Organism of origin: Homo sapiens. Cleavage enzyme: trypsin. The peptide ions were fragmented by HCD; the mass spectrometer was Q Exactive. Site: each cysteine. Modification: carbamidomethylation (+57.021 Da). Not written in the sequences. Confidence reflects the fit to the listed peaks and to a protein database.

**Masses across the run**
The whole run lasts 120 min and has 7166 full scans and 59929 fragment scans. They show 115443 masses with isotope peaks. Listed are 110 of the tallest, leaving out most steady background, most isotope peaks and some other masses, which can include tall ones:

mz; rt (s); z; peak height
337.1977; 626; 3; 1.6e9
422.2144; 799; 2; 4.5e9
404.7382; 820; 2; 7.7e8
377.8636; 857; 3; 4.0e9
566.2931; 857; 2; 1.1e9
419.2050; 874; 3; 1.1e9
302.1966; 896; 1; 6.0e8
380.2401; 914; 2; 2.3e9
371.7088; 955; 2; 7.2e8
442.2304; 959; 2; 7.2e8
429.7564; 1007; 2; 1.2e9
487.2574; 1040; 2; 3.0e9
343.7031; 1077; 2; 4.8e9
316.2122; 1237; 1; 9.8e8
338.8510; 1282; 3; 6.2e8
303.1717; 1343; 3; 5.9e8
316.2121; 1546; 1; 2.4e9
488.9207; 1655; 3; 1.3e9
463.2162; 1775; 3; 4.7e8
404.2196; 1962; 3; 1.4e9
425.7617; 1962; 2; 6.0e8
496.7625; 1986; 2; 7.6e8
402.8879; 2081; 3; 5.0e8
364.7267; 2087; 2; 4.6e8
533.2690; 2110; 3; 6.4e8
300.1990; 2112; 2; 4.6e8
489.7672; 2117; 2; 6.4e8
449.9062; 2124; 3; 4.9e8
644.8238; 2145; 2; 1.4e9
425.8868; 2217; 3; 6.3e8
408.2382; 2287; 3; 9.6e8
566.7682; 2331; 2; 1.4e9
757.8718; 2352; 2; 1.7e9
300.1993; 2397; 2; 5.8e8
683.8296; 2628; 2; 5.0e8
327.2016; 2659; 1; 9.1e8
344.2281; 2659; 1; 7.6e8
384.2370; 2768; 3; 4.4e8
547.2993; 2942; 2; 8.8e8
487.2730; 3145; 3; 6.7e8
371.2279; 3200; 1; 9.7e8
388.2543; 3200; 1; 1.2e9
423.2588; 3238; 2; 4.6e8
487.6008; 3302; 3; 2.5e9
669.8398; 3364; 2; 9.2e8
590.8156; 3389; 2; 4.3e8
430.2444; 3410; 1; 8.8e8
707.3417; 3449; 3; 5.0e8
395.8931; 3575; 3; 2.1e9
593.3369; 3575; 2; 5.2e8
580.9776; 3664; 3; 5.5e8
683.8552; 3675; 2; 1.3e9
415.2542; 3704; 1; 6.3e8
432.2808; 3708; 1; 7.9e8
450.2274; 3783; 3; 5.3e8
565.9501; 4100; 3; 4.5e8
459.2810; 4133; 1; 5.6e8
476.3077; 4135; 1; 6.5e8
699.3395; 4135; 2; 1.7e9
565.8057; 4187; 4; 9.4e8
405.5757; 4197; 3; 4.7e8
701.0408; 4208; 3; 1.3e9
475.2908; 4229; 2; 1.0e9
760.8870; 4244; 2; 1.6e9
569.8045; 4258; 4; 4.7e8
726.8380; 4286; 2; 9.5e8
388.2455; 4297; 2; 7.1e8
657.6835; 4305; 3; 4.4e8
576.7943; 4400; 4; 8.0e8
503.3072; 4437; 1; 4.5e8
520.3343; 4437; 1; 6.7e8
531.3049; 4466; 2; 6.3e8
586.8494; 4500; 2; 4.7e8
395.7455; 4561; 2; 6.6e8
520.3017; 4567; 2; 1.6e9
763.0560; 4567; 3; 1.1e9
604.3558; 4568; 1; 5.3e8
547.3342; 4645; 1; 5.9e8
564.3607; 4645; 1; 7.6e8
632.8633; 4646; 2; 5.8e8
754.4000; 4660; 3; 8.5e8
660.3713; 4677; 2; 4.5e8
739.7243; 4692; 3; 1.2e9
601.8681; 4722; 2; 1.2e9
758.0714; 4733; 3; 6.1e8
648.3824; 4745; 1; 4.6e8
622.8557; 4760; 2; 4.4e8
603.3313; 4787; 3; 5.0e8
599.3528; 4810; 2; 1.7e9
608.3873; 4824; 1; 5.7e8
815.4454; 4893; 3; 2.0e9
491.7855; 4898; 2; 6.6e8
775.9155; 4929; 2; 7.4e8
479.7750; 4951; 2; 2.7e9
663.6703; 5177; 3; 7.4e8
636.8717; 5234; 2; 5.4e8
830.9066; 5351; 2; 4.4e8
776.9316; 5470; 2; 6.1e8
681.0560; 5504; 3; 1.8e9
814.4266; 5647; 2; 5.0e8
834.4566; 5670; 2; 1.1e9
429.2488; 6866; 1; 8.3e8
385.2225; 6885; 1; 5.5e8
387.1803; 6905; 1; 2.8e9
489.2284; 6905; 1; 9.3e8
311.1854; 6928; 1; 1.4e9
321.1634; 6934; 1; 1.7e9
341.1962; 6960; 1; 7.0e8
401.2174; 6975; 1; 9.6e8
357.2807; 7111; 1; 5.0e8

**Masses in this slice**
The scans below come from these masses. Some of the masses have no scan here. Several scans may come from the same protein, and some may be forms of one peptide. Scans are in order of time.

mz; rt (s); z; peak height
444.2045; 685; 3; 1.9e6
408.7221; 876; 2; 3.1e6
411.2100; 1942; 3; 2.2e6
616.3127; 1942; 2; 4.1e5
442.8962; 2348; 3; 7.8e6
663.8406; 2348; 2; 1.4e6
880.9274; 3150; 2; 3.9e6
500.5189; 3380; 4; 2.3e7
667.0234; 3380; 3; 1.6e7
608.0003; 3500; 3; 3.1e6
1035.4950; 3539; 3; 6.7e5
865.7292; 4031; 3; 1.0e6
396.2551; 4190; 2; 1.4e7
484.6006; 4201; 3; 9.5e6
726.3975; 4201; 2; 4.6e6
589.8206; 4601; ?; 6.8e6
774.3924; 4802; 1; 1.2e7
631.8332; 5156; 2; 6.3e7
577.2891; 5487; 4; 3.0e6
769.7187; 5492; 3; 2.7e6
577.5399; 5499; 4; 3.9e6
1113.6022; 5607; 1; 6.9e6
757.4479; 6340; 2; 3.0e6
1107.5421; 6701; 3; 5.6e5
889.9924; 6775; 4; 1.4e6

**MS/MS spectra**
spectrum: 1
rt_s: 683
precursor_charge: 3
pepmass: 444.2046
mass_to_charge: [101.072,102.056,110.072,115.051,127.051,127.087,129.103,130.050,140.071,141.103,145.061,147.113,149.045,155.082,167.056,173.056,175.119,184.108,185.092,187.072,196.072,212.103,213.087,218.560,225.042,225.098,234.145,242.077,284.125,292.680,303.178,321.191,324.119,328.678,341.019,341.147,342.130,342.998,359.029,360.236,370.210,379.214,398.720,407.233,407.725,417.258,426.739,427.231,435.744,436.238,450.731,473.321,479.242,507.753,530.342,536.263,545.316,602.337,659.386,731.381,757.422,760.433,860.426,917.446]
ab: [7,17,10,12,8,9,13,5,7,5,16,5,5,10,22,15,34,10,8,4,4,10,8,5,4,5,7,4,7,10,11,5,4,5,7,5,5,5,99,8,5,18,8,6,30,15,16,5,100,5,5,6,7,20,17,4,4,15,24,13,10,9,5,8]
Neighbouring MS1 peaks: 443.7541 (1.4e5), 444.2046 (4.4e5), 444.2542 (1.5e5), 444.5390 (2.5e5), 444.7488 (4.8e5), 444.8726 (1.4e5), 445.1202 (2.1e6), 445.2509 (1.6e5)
Fragment assignments:
175.119: y1
507.753: y8^2
102.056: imm. E
145.061: a2
173.056: b2
602.337: y4
731.381: y5
303.178: y2
917.446: y7
101.072: imm. Q
860.426: y6
242.077: b3-H2O
545.316: y3
536.263: y9^2
Possible identities:
#1 DGSGPGEEGK(gg)QR [0.99]
Protein: Exocyst complex component 8 (EXOC8, Q8IYI6)

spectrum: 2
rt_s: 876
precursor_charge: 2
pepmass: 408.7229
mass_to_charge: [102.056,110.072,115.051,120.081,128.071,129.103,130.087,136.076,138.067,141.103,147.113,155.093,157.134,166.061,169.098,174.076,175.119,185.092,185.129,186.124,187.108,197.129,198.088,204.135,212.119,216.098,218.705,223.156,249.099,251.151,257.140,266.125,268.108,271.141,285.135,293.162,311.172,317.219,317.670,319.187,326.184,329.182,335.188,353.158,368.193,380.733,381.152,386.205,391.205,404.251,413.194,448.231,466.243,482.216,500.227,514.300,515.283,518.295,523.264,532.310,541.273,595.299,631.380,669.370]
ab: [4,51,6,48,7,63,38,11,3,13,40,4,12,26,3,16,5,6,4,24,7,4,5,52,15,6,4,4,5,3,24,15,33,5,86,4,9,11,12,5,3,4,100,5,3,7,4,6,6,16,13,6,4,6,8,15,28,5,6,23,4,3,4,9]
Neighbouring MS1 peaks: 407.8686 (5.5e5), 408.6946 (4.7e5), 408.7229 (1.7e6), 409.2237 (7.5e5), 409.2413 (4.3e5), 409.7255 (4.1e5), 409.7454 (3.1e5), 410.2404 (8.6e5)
Fragment assignments:
335.188: y6^2
285.135: b2
129.103: y1-H2O
204.135: y2
110.072: imm. H
120.081: imm. F
147.113: y1
130.087: y1-NH3
515.283: y5-NH3
186.124: y2-H2O
257.140: a2
532.310: y5
404.251: y4
266.125: HQ internal
514.300: y5-H2O
413.194: b3
317.219: y3
311.172: QSI-H2O internal
669.370: y6
500.227: b4
187.108: y2-NH3
216.098: QS internal
386.205: QSIG internal
482.216: b4-H2O
198.088: QS-H2O internal
353.158: HQS internal
329.182: QSI internal
466.243: HQSI internal
326.184: y6-H2O^2
595.299: b5-H2O
Possible identities:
#1 FHQSIGK [0.99]
Protein: Set1/Ash2 histone methyltransferase complex subunit ASH2 (ASH2L, Q9UBL3)

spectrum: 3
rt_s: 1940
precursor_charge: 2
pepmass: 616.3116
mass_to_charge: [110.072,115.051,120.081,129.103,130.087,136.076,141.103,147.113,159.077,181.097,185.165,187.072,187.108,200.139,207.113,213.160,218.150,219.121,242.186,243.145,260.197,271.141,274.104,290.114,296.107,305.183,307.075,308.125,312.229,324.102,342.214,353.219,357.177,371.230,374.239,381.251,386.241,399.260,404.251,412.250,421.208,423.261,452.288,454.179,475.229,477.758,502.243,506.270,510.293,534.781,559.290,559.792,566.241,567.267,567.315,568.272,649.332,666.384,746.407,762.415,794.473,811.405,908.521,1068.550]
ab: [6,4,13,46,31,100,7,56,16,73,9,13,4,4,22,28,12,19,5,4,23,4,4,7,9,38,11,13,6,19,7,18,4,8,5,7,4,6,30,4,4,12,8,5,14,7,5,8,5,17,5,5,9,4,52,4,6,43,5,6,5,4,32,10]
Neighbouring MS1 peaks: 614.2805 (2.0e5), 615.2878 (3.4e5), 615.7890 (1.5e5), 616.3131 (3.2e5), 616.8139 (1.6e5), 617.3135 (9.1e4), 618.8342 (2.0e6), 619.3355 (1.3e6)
Fragment assignments:
136.076: imm. Y
147.113: y1
567.315: y5
129.103: y1-H2O
666.384: y6
908.521: y7
130.087: y1-NH3
260.197: y2
324.102: b2
534.781: y8^2
308.125: GSY internal
423.261: y3
1068.550: y8
566.241: b3
296.107: a2
342.214: K(gg)V internal
290.114: GSY-H2O internal
242.186: y2-H2O
510.293: y4
502.243: CK(gg)V internal
421.208: GSYL internal
Possible identities:
#1 YCK(gg)VGSYLK [0.99]
Protein: Ubiquitin carboxyl-terminal hydrolase MINDY-3 (MINDY3, Q9H8M7)

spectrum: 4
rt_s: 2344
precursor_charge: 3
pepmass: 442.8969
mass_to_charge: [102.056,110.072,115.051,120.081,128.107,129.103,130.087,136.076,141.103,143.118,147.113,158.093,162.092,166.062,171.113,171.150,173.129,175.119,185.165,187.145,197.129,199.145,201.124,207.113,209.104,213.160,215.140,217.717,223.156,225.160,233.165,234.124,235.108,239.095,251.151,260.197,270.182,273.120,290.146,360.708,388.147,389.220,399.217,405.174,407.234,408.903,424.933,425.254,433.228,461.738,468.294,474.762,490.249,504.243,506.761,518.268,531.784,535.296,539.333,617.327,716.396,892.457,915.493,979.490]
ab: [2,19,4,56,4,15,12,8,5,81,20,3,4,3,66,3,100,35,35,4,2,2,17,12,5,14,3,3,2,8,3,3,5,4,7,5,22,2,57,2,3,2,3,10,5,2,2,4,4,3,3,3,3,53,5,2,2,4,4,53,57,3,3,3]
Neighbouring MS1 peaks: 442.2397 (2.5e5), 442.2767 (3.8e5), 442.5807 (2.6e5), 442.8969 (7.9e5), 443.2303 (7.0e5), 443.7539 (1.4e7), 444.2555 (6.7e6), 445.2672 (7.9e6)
Fragment assignments:
173.129: a2
120.081: imm. F
147.113: y1
201.124: b2
129.103: y1-H2O
130.087: y1-NH3
260.197: y2
407.234: y3
535.296: y4
892.457: y6
979.490: y7
490.249: y7^2
915.493: y7-CH4SO
389.220: y5^2
518.268: y4-NH3
Possible identities:
#1 SLFSDK(gg)QM(ox)IK [0.99]
Protein: DNA replication licensing factor MCM4 (MCM4, P33991)

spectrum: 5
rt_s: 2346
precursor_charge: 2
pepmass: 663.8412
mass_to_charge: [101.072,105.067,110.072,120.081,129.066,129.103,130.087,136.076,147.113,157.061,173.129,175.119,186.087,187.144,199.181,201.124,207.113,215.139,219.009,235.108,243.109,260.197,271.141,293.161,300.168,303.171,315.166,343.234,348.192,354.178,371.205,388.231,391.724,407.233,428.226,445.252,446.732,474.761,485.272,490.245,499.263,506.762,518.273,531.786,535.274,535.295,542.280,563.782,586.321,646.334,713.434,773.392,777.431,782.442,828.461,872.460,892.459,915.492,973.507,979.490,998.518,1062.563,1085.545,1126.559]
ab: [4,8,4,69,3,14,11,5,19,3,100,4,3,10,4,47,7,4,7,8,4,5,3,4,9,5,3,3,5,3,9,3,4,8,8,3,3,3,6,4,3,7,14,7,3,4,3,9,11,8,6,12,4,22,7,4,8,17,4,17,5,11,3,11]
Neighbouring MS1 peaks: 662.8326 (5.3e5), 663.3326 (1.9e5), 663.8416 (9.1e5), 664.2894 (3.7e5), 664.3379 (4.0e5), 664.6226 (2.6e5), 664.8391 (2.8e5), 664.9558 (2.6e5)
Same neutral mass as scan 4, in a different charge state and at about the same time. Recurring here: scan 4's b2, y1, y2, y3, y4, y6, y7 and y7^2.
Fragment assignments:
173.129: a2
120.081: imm. F
201.124: b2
147.113: y1
915.492: y7-CH4SO
979.490: y7
129.103: y1-H2O
1062.563: y8-CH4SO
1126.559: y8
130.087: y1-NH3
371.205: K(gg)Q internal
563.782: y8^2
892.459: y6
407.233: y3
235.108: FS internal
207.113: FS-CO internal
531.786: y8-CH4SO^2
828.461: y6-CH4SO
713.434: y5-CH4SO
348.192: b3
260.197: y2
777.431: y5
490.245: y7^2
535.295: y4
101.072: imm. Q
343.234: y3-CH4SO
446.732: y6^2
Possible identities:
#1 SLFSDK(gg)QM(ox)IK [0.99]
Protein: DNA replication licensing factor MCM4 (MCM4, P33991)

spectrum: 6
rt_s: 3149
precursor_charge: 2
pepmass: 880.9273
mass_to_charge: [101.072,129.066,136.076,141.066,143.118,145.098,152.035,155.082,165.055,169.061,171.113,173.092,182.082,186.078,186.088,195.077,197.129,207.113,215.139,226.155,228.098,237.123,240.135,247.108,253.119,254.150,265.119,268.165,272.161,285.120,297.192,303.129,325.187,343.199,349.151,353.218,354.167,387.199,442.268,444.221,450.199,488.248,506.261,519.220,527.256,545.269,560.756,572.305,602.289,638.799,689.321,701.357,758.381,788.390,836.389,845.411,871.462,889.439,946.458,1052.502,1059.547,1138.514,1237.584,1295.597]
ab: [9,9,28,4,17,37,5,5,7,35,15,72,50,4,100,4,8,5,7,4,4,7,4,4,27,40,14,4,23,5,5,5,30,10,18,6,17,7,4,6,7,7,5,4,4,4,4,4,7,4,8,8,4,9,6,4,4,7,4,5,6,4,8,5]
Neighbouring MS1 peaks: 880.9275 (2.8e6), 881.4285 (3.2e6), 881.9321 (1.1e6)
Fragment assignments:
186.088: b2
173.092: TA internal
182.082: y1
254.150: GLT-H2O internal
145.098: TA-CO internal
169.061: b2-NH3
136.076: imm. Y
253.119: y2
272.161: GLT internal
349.151: b3
143.118: AV-CO internal
354.167: y3
171.113: AV internal
265.119: YT internal
343.199: GLTA internal
788.390: y15^2
101.072: imm. Q
197.129: LT-H2O internal
1237.584: b12
450.199: b4
237.123: YT-CO internal
387.199: SGK(gg) internal
215.139: LT internal
488.248: TSGK(gg) internal
444.221: SGK(gg)G internal
836.389: b7
303.129: GSSA internal
506.261: y5-H2O
155.082: TA-H2O internal
1138.514: b11
519.220: b5-H2O
247.108: YT-H2O internal
638.799: b13-H2O^2
560.756: b11-H2O^2
Possible identities:
#1 GQYTSGK(gg)GSSAVGLTAY [0.99]
Protein: DNA replication licensing factor MCM4 (MCM4, P33991)

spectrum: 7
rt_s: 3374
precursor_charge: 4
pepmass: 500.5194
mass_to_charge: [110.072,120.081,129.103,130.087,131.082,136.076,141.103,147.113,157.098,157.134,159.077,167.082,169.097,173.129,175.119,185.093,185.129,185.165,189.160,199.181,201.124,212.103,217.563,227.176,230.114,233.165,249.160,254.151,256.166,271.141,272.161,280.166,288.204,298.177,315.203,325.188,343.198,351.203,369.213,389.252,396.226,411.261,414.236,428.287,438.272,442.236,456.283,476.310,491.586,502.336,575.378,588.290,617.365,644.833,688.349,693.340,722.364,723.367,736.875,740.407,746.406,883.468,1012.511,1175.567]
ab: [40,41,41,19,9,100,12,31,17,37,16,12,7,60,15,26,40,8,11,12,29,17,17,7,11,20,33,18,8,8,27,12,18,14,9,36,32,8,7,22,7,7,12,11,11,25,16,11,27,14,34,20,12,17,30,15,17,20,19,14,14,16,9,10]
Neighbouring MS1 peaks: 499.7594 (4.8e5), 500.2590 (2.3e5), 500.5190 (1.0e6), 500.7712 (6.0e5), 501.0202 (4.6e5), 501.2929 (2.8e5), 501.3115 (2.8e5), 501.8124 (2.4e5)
Fragment assignments:
136.076: imm. Y
173.129: SI-CO internal
129.103: y1-H2O
110.072: imm. H
185.129: b2
157.134: a2
325.188: b4-H2O
343.198: b4
147.113: y1
688.349: y10^2
201.124: SI internal
272.161: b3
491.586: y11^3
185.093: PS internal
442.236: y6^2
389.252: y2
588.290: y8^2
130.087: y1-NH3
736.875: y11^2
254.151: b3-H2O
157.098: PS-CO internal
212.103: ASA-H2O internal
644.833: y9^2
159.077: AS internal
883.468: y6
456.283: b5
746.406: y5
502.336: y3
298.177: PSI internal
617.365: y4
141.103: AP-CO internal
167.082: PS-H2O internal
280.166: PSI-H2O internal
438.272: b5-H2O
230.114: ASA internal
428.287: a5
1175.567: y8
131.082: AS-CO internal
315.203: a4
1012.511: y7
256.166: ALA internal
369.213: LAPS internal
169.097: AP internal
Possible identities:
#1 LASALAPSIYEHEDIK(gg)K [0.99]
Protein: DNA replication licensing factor MCM4 (MCM4, P33991)

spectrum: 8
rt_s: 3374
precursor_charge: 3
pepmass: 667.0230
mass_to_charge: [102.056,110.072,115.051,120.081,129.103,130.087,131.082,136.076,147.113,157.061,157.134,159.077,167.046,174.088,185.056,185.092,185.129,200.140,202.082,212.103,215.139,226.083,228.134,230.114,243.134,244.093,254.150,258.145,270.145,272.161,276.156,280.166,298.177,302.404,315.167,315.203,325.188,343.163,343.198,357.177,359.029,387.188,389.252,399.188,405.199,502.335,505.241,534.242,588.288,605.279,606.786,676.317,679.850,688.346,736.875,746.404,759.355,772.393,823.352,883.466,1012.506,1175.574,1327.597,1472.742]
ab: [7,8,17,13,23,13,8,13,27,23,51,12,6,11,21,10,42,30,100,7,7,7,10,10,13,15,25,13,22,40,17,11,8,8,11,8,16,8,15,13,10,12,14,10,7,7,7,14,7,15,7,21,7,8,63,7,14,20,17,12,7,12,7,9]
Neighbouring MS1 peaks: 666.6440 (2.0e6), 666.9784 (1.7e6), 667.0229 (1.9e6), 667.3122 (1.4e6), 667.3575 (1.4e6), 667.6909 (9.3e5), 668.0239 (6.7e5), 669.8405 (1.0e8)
The same neutral mass as scan 7, in a different charge state and at about the same time. The peaks in common include scan 7's y3, y5, y6, y7, y8, y8^2, y10^2 and y11^2.
Fragment assignments:
736.875: y11^2
157.134: a2
185.129: b2
272.161: b3
147.113: y1
254.150: b3-H2O
129.103: y1-H2O
772.393: y12^2
325.188: b4-H2O
343.198: b4
389.252: y2
136.076: imm. Y
130.087: y1-NH3
159.077: AS internal
1175.574: y8
883.466: y6
280.166: PSI-H2O internal
230.114: ASA internal
185.092: PS internal
1472.742: y11
131.082: AS-CO internal
315.203: a4
298.177: PSI internal
688.346: y10^2
110.072: imm. H
212.103: ASA-H2O internal
502.335: y3
746.404: y5
102.056: imm. E
588.288: y8^2
1012.506: y7
Possible identities:
#1 LASALAPSIYEHEDIK(gg)K [0.99]
Protein: DNA replication licensing factor MCM4 (MCM4, P33991)

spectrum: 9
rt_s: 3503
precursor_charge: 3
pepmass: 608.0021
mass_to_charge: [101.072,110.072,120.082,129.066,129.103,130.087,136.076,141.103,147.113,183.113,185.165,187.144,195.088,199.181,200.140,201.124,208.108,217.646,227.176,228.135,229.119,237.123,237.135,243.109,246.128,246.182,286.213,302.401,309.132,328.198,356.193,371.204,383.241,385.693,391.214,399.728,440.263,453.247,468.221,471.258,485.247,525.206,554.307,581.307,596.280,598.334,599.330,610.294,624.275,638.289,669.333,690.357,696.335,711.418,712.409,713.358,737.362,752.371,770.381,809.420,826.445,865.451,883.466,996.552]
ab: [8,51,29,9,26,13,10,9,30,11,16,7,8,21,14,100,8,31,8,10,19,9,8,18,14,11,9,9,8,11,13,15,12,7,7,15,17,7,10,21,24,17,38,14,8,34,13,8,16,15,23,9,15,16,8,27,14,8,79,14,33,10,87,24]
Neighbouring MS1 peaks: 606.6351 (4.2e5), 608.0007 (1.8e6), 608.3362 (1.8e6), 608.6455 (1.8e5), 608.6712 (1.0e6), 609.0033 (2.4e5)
Fragment assignments:
201.124: a2
883.466: y8
770.381: y7
110.072: imm. H
554.307: y5
826.445: b7
147.113: y1
713.358: b6
129.103: y1-H2O
485.247: K(gg)GAN internal
996.552: y9
669.333: y6
471.258: b3
199.181: IL-CO internal
229.119: b2
243.109: GAN internal
440.263: y4
696.335: b6-NH3
371.204: K(gg)GA internal
200.140: NI-CO internal
581.307: b5-H2O
809.420: b7-NH3
130.087: y1-NH3
356.193: GANI internal
383.241: y3
246.182: y2
865.451: y8-H2O
228.135: NI internal
129.066: GA internal
227.176: IL internal
237.135: HV internal
309.132: NGH internal
195.088: GH internal
101.072: GA-CO internal
752.371: y7-H2O
385.693: y7^2
453.247: b3-H2O
Possible identities:
#1 DIK(gg)GANILLTDNGHVK [0.99]
Protein: Mitogen-activated protein kinase kinase kinase kinase 3 (MAP4K3, Q8IVH8)

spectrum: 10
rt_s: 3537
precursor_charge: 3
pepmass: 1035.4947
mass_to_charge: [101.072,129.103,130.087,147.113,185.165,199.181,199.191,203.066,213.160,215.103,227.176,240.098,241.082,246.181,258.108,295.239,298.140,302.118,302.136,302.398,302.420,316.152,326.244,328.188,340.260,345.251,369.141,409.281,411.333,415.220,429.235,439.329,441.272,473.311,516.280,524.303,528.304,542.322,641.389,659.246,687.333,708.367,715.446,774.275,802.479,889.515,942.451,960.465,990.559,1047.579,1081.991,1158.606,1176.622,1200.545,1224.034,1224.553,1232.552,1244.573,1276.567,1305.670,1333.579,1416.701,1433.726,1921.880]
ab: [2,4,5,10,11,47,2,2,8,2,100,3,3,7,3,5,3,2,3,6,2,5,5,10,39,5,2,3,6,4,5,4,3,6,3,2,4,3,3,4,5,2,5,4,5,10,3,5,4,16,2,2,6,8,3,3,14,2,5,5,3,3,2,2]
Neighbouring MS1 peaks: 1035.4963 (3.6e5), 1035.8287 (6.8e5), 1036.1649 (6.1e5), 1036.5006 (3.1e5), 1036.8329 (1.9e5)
Fragment assignments:
227.176: b2
199.181: a2
340.260: b3
1047.579: y9
1232.552: y22^2
185.165: LV-CO internal
328.188: LVD internal
147.113: y1
889.515: y7
213.160: LV internal
1200.545: y22-CH4SO^2
246.181: y2
411.333: a4
473.311: y4
1176.622: y10
326.244: LLV internal
802.479: y6
715.446: y5
130.087: y1-NH3
345.251: y3
1305.670: y11
129.103: y1-H2O
415.220: LVDS internal
439.329: b4
990.559: y8
1224.034: y22-NH3^2
441.272: LLVD internal
302.136: VDS internal
641.389: b6
240.098: EQ-H2O internal
1416.701: y12-NH3
1333.579: y24^2
258.108: EQ internal
302.118: PGM(ox) internal
1081.991: y19^2
708.367: y12-H2O^2
101.072: imm. Q
203.066: DS internal
1158.606: y10-H2O
1433.726: y12
215.103: VD internal
Possible identities:
#1 ILLVDSPGM(ox)GNADDEQQEEGTSSK(gg)QVVK [0.99]
Protein: General transcription factor 3C polypeptide 4 (GTF3C4, Q9UKN8)

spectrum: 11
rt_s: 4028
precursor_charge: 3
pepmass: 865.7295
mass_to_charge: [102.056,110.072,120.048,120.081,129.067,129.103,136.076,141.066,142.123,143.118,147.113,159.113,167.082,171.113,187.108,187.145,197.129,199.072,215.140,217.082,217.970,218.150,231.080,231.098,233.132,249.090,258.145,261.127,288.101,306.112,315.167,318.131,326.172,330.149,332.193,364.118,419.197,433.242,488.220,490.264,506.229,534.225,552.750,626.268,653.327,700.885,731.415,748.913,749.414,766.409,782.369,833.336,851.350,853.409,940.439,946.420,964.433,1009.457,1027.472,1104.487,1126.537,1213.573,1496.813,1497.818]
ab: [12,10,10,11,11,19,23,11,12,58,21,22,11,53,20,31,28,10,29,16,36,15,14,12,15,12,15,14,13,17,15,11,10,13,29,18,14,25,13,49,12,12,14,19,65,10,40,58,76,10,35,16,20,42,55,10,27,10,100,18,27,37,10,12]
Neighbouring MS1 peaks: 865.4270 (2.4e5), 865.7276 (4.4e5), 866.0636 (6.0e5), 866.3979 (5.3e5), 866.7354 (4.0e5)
Fragment assignments:
1027.472: y10
653.327: y6
143.118: a2
940.439: y9
171.113: b2
490.264: y5
853.409: y8
1213.573: y12
782.369: y7
332.193: y3
1126.537: y11
964.433: b9
433.242: y4
136.076: imm. Y
159.113: VS-CO internal
147.113: y1
187.108: VS internal
851.350: b8
129.103: y1-H2O
364.118: SEM(ox) internal
1104.487: b11-H2O
306.112: GTM(ox) internal
217.082: SE internal
833.336: b8-H2O
218.150: y2
233.132: M(ox)I-CO internal
315.167: y3-NH3
258.145: b3
419.197: IGTM(ox) internal
261.127: M(ox)I internal
231.080: TM(ox)-H2O internal
288.101: GTM(ox)-H2O internal
231.098: TE internal
249.090: TM(ox) internal
506.229: a5
102.056: imm. E
534.225: b5
318.131: STE internal
199.072: SE-H2O internal
1009.457: y10-H2O
946.420: b9-H2O
Possible identities:
#1 AVSEM(ox)STEIGTM(ox)ISVSSAEYGTNAK [0.99]
Protein: Protein PRRC2C (PRRC2C, Q9Y520)

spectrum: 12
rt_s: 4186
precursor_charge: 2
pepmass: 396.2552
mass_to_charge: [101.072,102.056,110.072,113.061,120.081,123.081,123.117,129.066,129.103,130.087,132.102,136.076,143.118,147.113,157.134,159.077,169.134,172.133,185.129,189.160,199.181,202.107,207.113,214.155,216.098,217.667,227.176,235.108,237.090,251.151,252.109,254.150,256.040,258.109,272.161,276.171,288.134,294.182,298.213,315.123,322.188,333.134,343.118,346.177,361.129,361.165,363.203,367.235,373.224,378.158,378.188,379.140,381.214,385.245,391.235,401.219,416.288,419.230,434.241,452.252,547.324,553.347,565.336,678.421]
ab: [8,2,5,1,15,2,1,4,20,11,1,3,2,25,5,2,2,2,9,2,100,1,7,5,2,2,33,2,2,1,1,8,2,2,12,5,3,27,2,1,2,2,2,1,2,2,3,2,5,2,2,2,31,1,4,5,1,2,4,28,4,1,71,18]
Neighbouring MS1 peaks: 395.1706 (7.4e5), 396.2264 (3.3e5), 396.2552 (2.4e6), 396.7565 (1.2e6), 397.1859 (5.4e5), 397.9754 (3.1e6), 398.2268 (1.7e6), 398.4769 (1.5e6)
Fragment assignments:
199.181: a2
565.336: y5
227.176: b2
381.214: y3
452.252: y4
294.182: y2
147.113: y1
129.103: y1-H2O
678.421: y6
120.081: imm. F
272.161: LAS internal
130.087: y1-NH3
185.129: LA internal
254.150: LAS-H2O internal
207.113: SF-CO internal
276.171: y2-H2O
157.134: LA-CO internal
434.241: y4-H2O
547.324: y5-H2O
363.203: y3-H2O
159.077: AS internal
419.230: LASF internal
235.108: SF internal
298.213: LLA internal
385.245: LLAS internal
Possible identities:
#1 LLLASFK [0.95]
Protein: Syntaxin-8 (STX8, Q9UNK0)

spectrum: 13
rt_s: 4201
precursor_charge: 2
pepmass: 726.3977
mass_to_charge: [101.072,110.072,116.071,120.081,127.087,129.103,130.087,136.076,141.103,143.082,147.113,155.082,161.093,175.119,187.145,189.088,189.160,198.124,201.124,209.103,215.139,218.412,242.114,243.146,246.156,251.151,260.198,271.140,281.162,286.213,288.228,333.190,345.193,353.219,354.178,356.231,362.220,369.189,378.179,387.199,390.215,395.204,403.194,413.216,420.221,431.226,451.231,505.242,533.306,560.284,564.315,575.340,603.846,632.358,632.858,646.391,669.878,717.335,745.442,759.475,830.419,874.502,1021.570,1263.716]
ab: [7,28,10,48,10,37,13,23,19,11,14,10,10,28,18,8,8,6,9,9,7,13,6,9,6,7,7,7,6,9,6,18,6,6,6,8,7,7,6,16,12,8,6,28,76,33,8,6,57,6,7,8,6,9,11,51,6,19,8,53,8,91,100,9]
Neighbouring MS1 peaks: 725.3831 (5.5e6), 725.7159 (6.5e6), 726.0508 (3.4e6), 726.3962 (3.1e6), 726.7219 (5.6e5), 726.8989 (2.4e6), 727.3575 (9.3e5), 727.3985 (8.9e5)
Fragment assignments:
1021.570: y9
874.502: y8
420.221: y4
533.306: y5
759.475: y7
646.391: y6
120.081: imm. F
431.226: b3
175.119: y1
413.216: b3-H2O
333.190: y3
390.215: K(gg)F internal
632.858: y10^2 M+1
161.093: a2
632.358: y10^2
201.124: IS internal
1263.716: y10
189.088: b2
362.220: K(gg)F-CO internal
246.156: y2
560.284: b4-H2O
505.242: K(gg)FD internal
403.194: y4-NH3
Possible identities:
#1 STK(gg)FDLLISSAR [0.99]
Protein: Glucocorticoid modulatory element-binding protein 1 (GMEB1, Q9Y692)

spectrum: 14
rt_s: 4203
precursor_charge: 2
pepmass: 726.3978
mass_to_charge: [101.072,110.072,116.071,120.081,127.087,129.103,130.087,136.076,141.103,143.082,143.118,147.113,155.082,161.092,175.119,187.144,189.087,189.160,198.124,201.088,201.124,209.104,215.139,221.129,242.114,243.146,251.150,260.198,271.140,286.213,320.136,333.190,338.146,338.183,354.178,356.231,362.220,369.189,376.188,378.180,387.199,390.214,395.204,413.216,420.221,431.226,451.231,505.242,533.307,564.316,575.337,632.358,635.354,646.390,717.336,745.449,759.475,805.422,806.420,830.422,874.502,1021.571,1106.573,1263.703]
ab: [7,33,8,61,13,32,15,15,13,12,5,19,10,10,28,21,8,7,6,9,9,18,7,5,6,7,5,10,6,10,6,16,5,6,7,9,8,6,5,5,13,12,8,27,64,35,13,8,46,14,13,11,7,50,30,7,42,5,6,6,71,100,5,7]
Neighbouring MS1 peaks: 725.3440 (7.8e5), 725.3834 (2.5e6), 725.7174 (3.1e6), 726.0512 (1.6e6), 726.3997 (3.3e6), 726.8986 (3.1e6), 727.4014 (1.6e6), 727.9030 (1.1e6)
Same precursor as scan 13 and at about the same time. Shared peaks include scan 13's y4, y5, y6, y7, y8, y9, y10 and y10^2.
Fragment assignments:
1021.571: y9
874.502: y8
420.221: y4
120.081: imm. F
646.390: y6
533.307: y5
759.475: y7
431.226: b3
175.119: y1
413.216: b3-H2O
333.190: y3
390.214: K(gg)F internal
632.358: y10^2
161.092: a2
201.124: IS internal
189.087: b2
362.220: K(gg)F-CO internal
505.242: K(gg)FD internal
1263.703: y10
376.188: FDL internal
Possible identities:
#1 STK(gg)FDLLISSAR [0.99]
Protein: Glucocorticoid modulatory element-binding protein 1 (GMEB1, Q9Y692)

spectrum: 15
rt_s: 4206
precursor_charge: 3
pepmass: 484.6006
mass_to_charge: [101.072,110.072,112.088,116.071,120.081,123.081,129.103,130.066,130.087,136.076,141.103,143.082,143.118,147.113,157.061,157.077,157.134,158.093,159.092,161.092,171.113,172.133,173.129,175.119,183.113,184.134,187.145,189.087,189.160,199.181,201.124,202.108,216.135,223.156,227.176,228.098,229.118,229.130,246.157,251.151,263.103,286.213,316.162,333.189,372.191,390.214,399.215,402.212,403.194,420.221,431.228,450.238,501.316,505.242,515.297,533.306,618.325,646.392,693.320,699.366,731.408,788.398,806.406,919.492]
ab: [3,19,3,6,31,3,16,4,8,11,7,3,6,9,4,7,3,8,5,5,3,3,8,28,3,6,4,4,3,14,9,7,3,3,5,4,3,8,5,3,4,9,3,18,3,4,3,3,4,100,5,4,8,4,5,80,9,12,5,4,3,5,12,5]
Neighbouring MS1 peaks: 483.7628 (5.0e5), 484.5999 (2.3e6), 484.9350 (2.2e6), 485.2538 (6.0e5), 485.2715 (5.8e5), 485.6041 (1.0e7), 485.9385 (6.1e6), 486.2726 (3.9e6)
The same neutral mass as scan 13, at another charge and at about the same time. The peaks in common include that scan's b2, b3, y1, y2, y3, y4, y5 and y6.
Fragment assignments:
420.221: y4
533.306: y5
120.081: imm. F
175.119: y1
333.189: y3
199.181: LL-CO internal
646.392: y6
806.406: b6
201.124: IS internal
618.325: K(gg)FDL internal
173.129: IS-CO internal
158.093: y1-NH3
229.130: y2-NH3
515.297: y5-H2O
919.492: b7
227.176: LL internal
788.398: b6-H2O
161.092: a2
431.228: b3
246.157: y2
693.320: b5
403.194: y4-NH3
189.087: b2
505.242: K(gg)FD internal
390.214: K(gg)F internal
263.103: FD internal
316.162: y3-NH3
112.088: imm. R-NH3
402.212: y4-H2O
183.113: IS-H2O internal
229.118: DL internal
Possible identities:
#1 STK(gg)FDLLISSAR [0.99]
Protein: Glucocorticoid modulatory element-binding protein 1 (GMEB1, Q9Y692)

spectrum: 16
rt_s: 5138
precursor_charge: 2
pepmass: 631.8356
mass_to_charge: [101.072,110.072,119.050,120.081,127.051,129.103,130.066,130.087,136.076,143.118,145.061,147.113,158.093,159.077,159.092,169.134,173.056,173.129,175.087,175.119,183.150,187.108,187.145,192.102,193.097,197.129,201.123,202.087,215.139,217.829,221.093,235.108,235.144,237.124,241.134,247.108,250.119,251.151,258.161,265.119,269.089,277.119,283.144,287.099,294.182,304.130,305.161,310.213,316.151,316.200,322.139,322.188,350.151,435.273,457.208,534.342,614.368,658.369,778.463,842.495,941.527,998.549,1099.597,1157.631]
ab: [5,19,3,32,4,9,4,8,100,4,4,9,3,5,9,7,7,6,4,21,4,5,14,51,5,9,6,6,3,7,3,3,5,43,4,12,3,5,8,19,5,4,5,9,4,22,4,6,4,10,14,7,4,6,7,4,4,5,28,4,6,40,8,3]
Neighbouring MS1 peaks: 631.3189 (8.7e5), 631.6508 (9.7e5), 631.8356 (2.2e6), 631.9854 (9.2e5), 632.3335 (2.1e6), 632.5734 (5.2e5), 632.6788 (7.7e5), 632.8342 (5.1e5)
Fragment assignments:
136.076: imm. Y
237.124: a2
998.549: y8
120.081: imm. F
778.463: y6
304.130: b3-H2O
175.119: y1
265.119: b2
322.139: b3
247.108: b2-H2O
316.200: y5^2
197.129: PV internal
1099.597: y9
322.188: y2
169.134: PV-CO internal
941.527: y7
310.213: PVI internal
435.273: y3
193.097: GY-CO internal
159.077: TG internal
305.161: y2-NH3
534.342: y4
614.368: y5-NH3
221.093: GY internal
158.093: y1-NH3
Possible identities:
#1 YTGYFPVIFR [0.99]
Protein: Melanoma-associated antigen C1 (MAGEC1, O60732)

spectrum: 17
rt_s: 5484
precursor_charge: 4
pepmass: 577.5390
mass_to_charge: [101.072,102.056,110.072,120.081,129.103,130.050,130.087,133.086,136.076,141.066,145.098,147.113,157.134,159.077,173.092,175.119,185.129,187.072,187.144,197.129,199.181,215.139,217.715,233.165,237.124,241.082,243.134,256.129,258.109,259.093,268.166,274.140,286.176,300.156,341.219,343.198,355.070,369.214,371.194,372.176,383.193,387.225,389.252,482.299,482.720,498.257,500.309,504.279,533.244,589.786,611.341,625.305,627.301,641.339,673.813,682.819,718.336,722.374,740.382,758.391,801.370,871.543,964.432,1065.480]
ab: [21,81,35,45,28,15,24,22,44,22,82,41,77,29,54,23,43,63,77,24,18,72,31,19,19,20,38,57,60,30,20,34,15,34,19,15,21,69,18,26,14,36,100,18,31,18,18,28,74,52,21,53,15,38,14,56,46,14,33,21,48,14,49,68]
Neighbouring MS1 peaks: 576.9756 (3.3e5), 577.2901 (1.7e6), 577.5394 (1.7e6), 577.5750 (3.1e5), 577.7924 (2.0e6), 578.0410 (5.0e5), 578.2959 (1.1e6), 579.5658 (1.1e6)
Fragment assignments:
389.252: y2
145.098: a2
102.056: imm. E
157.134: LA-CO internal
187.144: TI-CO internal
533.244: y7^2
215.139: TI internal
369.214: b4-H2O
1065.480: y7
187.072: AD internal
258.109: ADA internal
256.129: b3-H2O
682.819: y10^2
173.092: b2
625.305: y9^2
589.786: y8^2
964.432: y6
801.370: y5
718.336: y11^2
136.076: imm. Y
185.129: LA internal
147.113: y1
641.339: y4
243.134: IE internal
387.225: b4
110.072: imm. H
300.156: LAD internal
274.140: b3
740.382: b7-H2O
482.720: y6^2
259.093: EE internal
159.077: AD-CO internal
504.279: y3
129.103: y1-H2O
372.176: IEE internal
130.087: y1-NH3
197.129: TI-H2O internal
611.341: b6-H2O
758.391: b7
241.082: EE-H2O internal
268.166: ATI-H2O internal
482.299: b5-H2O
500.309: b5
371.194: LADA internal
286.176: ATI internal
673.813: y10-H2O^2
Possible identities:
#1 TATIIEELADALTYCHDK(gg)K via the M+1 peak [0.99]
Protein: Aurora kinase C (AURKC, Q9UQB9)

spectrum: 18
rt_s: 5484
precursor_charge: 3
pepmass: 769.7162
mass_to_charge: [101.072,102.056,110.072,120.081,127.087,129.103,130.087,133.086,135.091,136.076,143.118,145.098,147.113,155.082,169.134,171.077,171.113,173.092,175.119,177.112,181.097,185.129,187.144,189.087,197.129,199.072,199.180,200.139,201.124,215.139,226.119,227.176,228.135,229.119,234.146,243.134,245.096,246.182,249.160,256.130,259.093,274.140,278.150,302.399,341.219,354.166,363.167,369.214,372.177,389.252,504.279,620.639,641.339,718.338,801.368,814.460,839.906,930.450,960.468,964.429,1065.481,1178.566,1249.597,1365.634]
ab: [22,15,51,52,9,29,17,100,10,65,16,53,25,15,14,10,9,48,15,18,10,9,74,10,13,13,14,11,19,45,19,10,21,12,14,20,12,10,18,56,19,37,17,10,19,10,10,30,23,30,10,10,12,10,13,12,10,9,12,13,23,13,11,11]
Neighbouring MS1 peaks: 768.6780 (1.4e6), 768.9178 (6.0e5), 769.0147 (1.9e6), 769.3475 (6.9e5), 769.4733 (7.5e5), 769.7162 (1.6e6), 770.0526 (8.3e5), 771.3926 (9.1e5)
Fragment assignments:
136.076: imm. Y
256.130: b3-H2O
145.098: a2
110.072: imm. H
173.092: b2
274.140: b3
369.214: b4-H2O
389.252: y2
129.103: y1-H2O
147.113: y1
372.177: IEE internal
1065.481: y7
130.087: y1-NH3
102.056: imm. E
155.082: b2-H2O
964.429: y6
1178.566: y8
801.368: y5
641.339: y4
960.468: y15^2
1249.597: y9
354.166: IEE-H2O internal
718.338: y11^2
504.279: y3
Possible identities:
#1 TATIIEELADALTYCHDK(gg)K via the M+1 peak [0.99]
Protein: Aurora kinase C (AURKC, Q9UQB9)

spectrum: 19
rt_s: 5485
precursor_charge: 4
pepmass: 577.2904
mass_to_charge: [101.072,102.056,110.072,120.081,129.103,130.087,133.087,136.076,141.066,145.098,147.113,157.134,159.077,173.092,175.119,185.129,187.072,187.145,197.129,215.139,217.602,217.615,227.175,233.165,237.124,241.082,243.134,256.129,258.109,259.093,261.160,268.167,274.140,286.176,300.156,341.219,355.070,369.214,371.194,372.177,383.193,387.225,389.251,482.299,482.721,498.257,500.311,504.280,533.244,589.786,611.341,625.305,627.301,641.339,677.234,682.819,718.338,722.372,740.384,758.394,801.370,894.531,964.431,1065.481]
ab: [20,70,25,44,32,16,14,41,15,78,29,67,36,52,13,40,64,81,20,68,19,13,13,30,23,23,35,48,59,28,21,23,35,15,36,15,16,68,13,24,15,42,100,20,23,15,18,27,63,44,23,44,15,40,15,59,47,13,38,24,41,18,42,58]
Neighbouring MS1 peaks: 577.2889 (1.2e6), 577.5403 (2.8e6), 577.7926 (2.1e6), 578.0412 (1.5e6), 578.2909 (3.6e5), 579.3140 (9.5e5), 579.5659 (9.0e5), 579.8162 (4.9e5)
Fragment assignments:
389.251: y2
187.145: TI-CO internal
145.098: a2
102.056: imm. E
215.139: TI internal
369.214: b4-H2O
157.134: LA-CO internal
187.072: AD internal
533.244: y7^2
682.819: y10^2
258.109: ADA internal
1065.481: y7
173.092: b2
256.129: b3-H2O
718.338: y11^2
625.305: y9^2
589.786: y8^2
387.225: b4
964.431: y6
136.076: imm. Y
801.370: y5
641.339: y4
185.129: LA internal
740.384: b7-H2O
300.156: LAD internal
159.077: AD-CO internal
243.134: IE internal
274.140: b3
129.103: y1-H2O
147.113: y1
259.093: EE internal
504.280: y3
110.072: imm. H
372.177: IEE internal
758.394: b7
482.721: y6^2
611.341: b6-H2O
268.167: ATI-H2O internal
241.082: EE-H2O internal
197.129: TI-H2O internal
482.299: b5-H2O
500.311: b5
130.087: y1-NH3
286.176: ATI internal
371.194: LADA internal
227.175: II internal
Possible identities:
#1 TATIIEELADALTYCHDK(gg)K [0.99]
Protein: Aurora kinase C (AURKC, Q9UQB9)

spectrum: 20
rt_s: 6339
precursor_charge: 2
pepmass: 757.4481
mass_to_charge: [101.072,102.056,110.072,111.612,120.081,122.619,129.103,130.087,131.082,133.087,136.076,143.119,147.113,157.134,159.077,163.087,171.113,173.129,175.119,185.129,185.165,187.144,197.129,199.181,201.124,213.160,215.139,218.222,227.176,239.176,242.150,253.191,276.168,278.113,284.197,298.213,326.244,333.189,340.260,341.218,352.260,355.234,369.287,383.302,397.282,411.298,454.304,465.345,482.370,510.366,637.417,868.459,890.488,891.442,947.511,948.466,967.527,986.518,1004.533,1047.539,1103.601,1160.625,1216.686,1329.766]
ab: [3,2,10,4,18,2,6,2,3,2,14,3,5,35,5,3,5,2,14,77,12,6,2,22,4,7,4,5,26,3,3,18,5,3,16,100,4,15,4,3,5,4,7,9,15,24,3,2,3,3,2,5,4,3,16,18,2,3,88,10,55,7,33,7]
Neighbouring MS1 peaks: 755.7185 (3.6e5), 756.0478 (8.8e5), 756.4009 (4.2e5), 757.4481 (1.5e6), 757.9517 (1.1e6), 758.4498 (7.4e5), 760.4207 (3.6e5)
Fragment assignments: -
Possible identities: no reliable match

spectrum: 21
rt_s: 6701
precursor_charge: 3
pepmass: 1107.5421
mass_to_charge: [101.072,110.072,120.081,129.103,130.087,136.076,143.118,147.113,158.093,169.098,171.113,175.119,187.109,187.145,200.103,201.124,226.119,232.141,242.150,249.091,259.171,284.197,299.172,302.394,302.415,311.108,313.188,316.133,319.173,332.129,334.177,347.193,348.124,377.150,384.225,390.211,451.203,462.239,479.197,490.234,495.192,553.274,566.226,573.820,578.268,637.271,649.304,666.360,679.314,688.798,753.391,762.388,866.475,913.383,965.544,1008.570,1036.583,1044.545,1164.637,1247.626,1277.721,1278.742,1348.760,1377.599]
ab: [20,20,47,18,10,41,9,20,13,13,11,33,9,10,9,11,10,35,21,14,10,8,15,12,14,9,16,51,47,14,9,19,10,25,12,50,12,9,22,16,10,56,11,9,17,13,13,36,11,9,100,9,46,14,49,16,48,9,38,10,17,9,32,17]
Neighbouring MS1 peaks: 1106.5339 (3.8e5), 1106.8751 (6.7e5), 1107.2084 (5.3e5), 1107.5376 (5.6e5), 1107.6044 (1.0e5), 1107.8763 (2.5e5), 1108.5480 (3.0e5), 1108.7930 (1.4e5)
Fragment assignments: -
Possible identities: no confident match

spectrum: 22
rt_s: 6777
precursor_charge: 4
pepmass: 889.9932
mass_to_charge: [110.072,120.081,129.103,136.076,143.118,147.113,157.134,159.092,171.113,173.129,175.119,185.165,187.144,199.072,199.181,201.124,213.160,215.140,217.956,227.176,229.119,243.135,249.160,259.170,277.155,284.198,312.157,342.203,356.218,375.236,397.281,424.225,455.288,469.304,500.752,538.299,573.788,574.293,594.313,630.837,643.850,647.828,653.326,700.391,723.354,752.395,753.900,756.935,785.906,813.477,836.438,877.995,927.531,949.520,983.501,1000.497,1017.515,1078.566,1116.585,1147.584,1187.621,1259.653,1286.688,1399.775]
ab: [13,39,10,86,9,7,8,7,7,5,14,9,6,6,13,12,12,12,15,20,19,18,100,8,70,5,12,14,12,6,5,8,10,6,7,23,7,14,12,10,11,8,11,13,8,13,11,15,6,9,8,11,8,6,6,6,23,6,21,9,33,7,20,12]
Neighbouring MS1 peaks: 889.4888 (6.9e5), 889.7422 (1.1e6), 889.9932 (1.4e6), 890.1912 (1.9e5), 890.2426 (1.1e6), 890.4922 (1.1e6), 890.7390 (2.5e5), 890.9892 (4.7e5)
Fragment assignments:
249.160: a2
136.076: imm. Y
277.155: b2
120.081: imm. F
1187.621: y10
538.299: y4
1017.515: y8
1116.585: y9
1286.688: y11
227.176: LL internal
229.119: VE internal
243.135: EL internal
756.935: y13^2
175.119: y1
342.203: LVE internal
574.293: b9^2 M+1
752.395: y6
199.181: LL-CO internal
700.391: y12^2
110.072: imm. H
213.160: VL internal
215.140: EL-CO internal
201.124: SL internal
594.313: y10^2
356.218: LLE internal
1399.775: y12
653.326: y5
877.995: y15^2
643.850: y11^2
455.288: VLLE internal
185.165: VL-CO internal
143.118: VA-CO internal
813.477: y14^2
723.354: PELHM(ox)V internal
424.225: b3
927.531: y16^2
171.113: VA internal
1259.653: b10
500.752: y8-NH3^2
573.788: b9^2
1000.497: y8-NH3
375.236: y3
785.906: b13-H2O^2
983.501: b8-CH4SO
469.304: EIIL internal
397.281: ILVA internal
173.129: SL-CO internal
284.198: LVA internal
Possible identities:
#1 LYFPELHM(ox)VLLESLVEIILVAVQHVDYSLR via the M+2 peak [0.95]
Protein: Exocyst complex component 8 (EXOC8, Q8IYI6)

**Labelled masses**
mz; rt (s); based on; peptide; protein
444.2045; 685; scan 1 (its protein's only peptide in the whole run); DGSGPGEEGK(gg)QR; EXOC8 (rests on one peptide)
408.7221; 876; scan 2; FHQSIGK; ASH2L
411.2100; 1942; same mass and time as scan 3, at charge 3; YCK(gg)VGSYLK; MINDY3
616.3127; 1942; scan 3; YCK(gg)VGSYLK; MINDY3
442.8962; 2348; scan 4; SLFSDK(gg)QM(ox)IK; MCM4
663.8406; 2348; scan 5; SLFSDK(gg)QM(ox)IK; MCM4
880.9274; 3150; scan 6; GQYTSGK(gg)GSSAVGLTAY; MCM4
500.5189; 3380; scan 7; LASALAPSIYEHEDIK(gg)K; MCM4
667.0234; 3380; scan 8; LASALAPSIYEHEDIK(gg)K; MCM4
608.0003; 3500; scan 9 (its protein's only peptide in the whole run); DIK(gg)GANILLTDNGHVK; MAP4K3 (rests on one peptide)
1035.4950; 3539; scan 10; ILLVDSPGM(ox)GNADDEQQEEGTSSK(gg)QVVK; GTF3C4
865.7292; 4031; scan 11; AVSEM(ox)STEIGTM(ox)ISVSSAEYGTNAK; PRRC2C
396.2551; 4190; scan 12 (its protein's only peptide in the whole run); LLLASFK; STX8 (rests on one peptide)
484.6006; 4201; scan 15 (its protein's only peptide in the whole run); STK(gg)FDLLISSAR; GMEB1 (rests on one peptide)
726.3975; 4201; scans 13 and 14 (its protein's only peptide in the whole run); STK(gg)FDLLISSAR; GMEB1 (rests on one peptide)
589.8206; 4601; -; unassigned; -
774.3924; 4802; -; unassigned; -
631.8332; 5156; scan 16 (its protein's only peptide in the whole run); YTGYFPVIFR; MAGEC1 (rests on one peptide)
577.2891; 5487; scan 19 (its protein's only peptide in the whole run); TATIIEELADALTYCHDK(gg)K; AURKC (rests on one peptide)
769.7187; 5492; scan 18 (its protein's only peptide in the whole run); TATIIEELADALTYCHDK(gg)K via the M+1 peak; AURKC (rests on one peptide)
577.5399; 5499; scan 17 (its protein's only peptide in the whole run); TATIIEELADALTYCHDK(gg)K via the M+1 peak; AURKC (rests on one peptide)
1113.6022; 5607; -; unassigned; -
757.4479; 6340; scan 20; unassigned; -
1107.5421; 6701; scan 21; unassigned; -
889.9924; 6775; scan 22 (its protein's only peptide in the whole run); LYFPELHM(ox)VLLESLVEIILVAVQHVDYSLR via the M+2 peak; EXOC8 (rests on one peptide)

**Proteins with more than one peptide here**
- Scans 1 and 22: 2 peptides of Exocyst complex component 8 (EXOC8, Q8IYI6). These scans cover residues 149-160 and 634-663 of its 725 residues.
- Scans 4, 5, 6, 7 and 8: 3 peptides of DNA replication licensing factor MCM4 (MCM4, P33991). These scans cover residues 344-353, 462-478 and 530-546 of its 863 residues.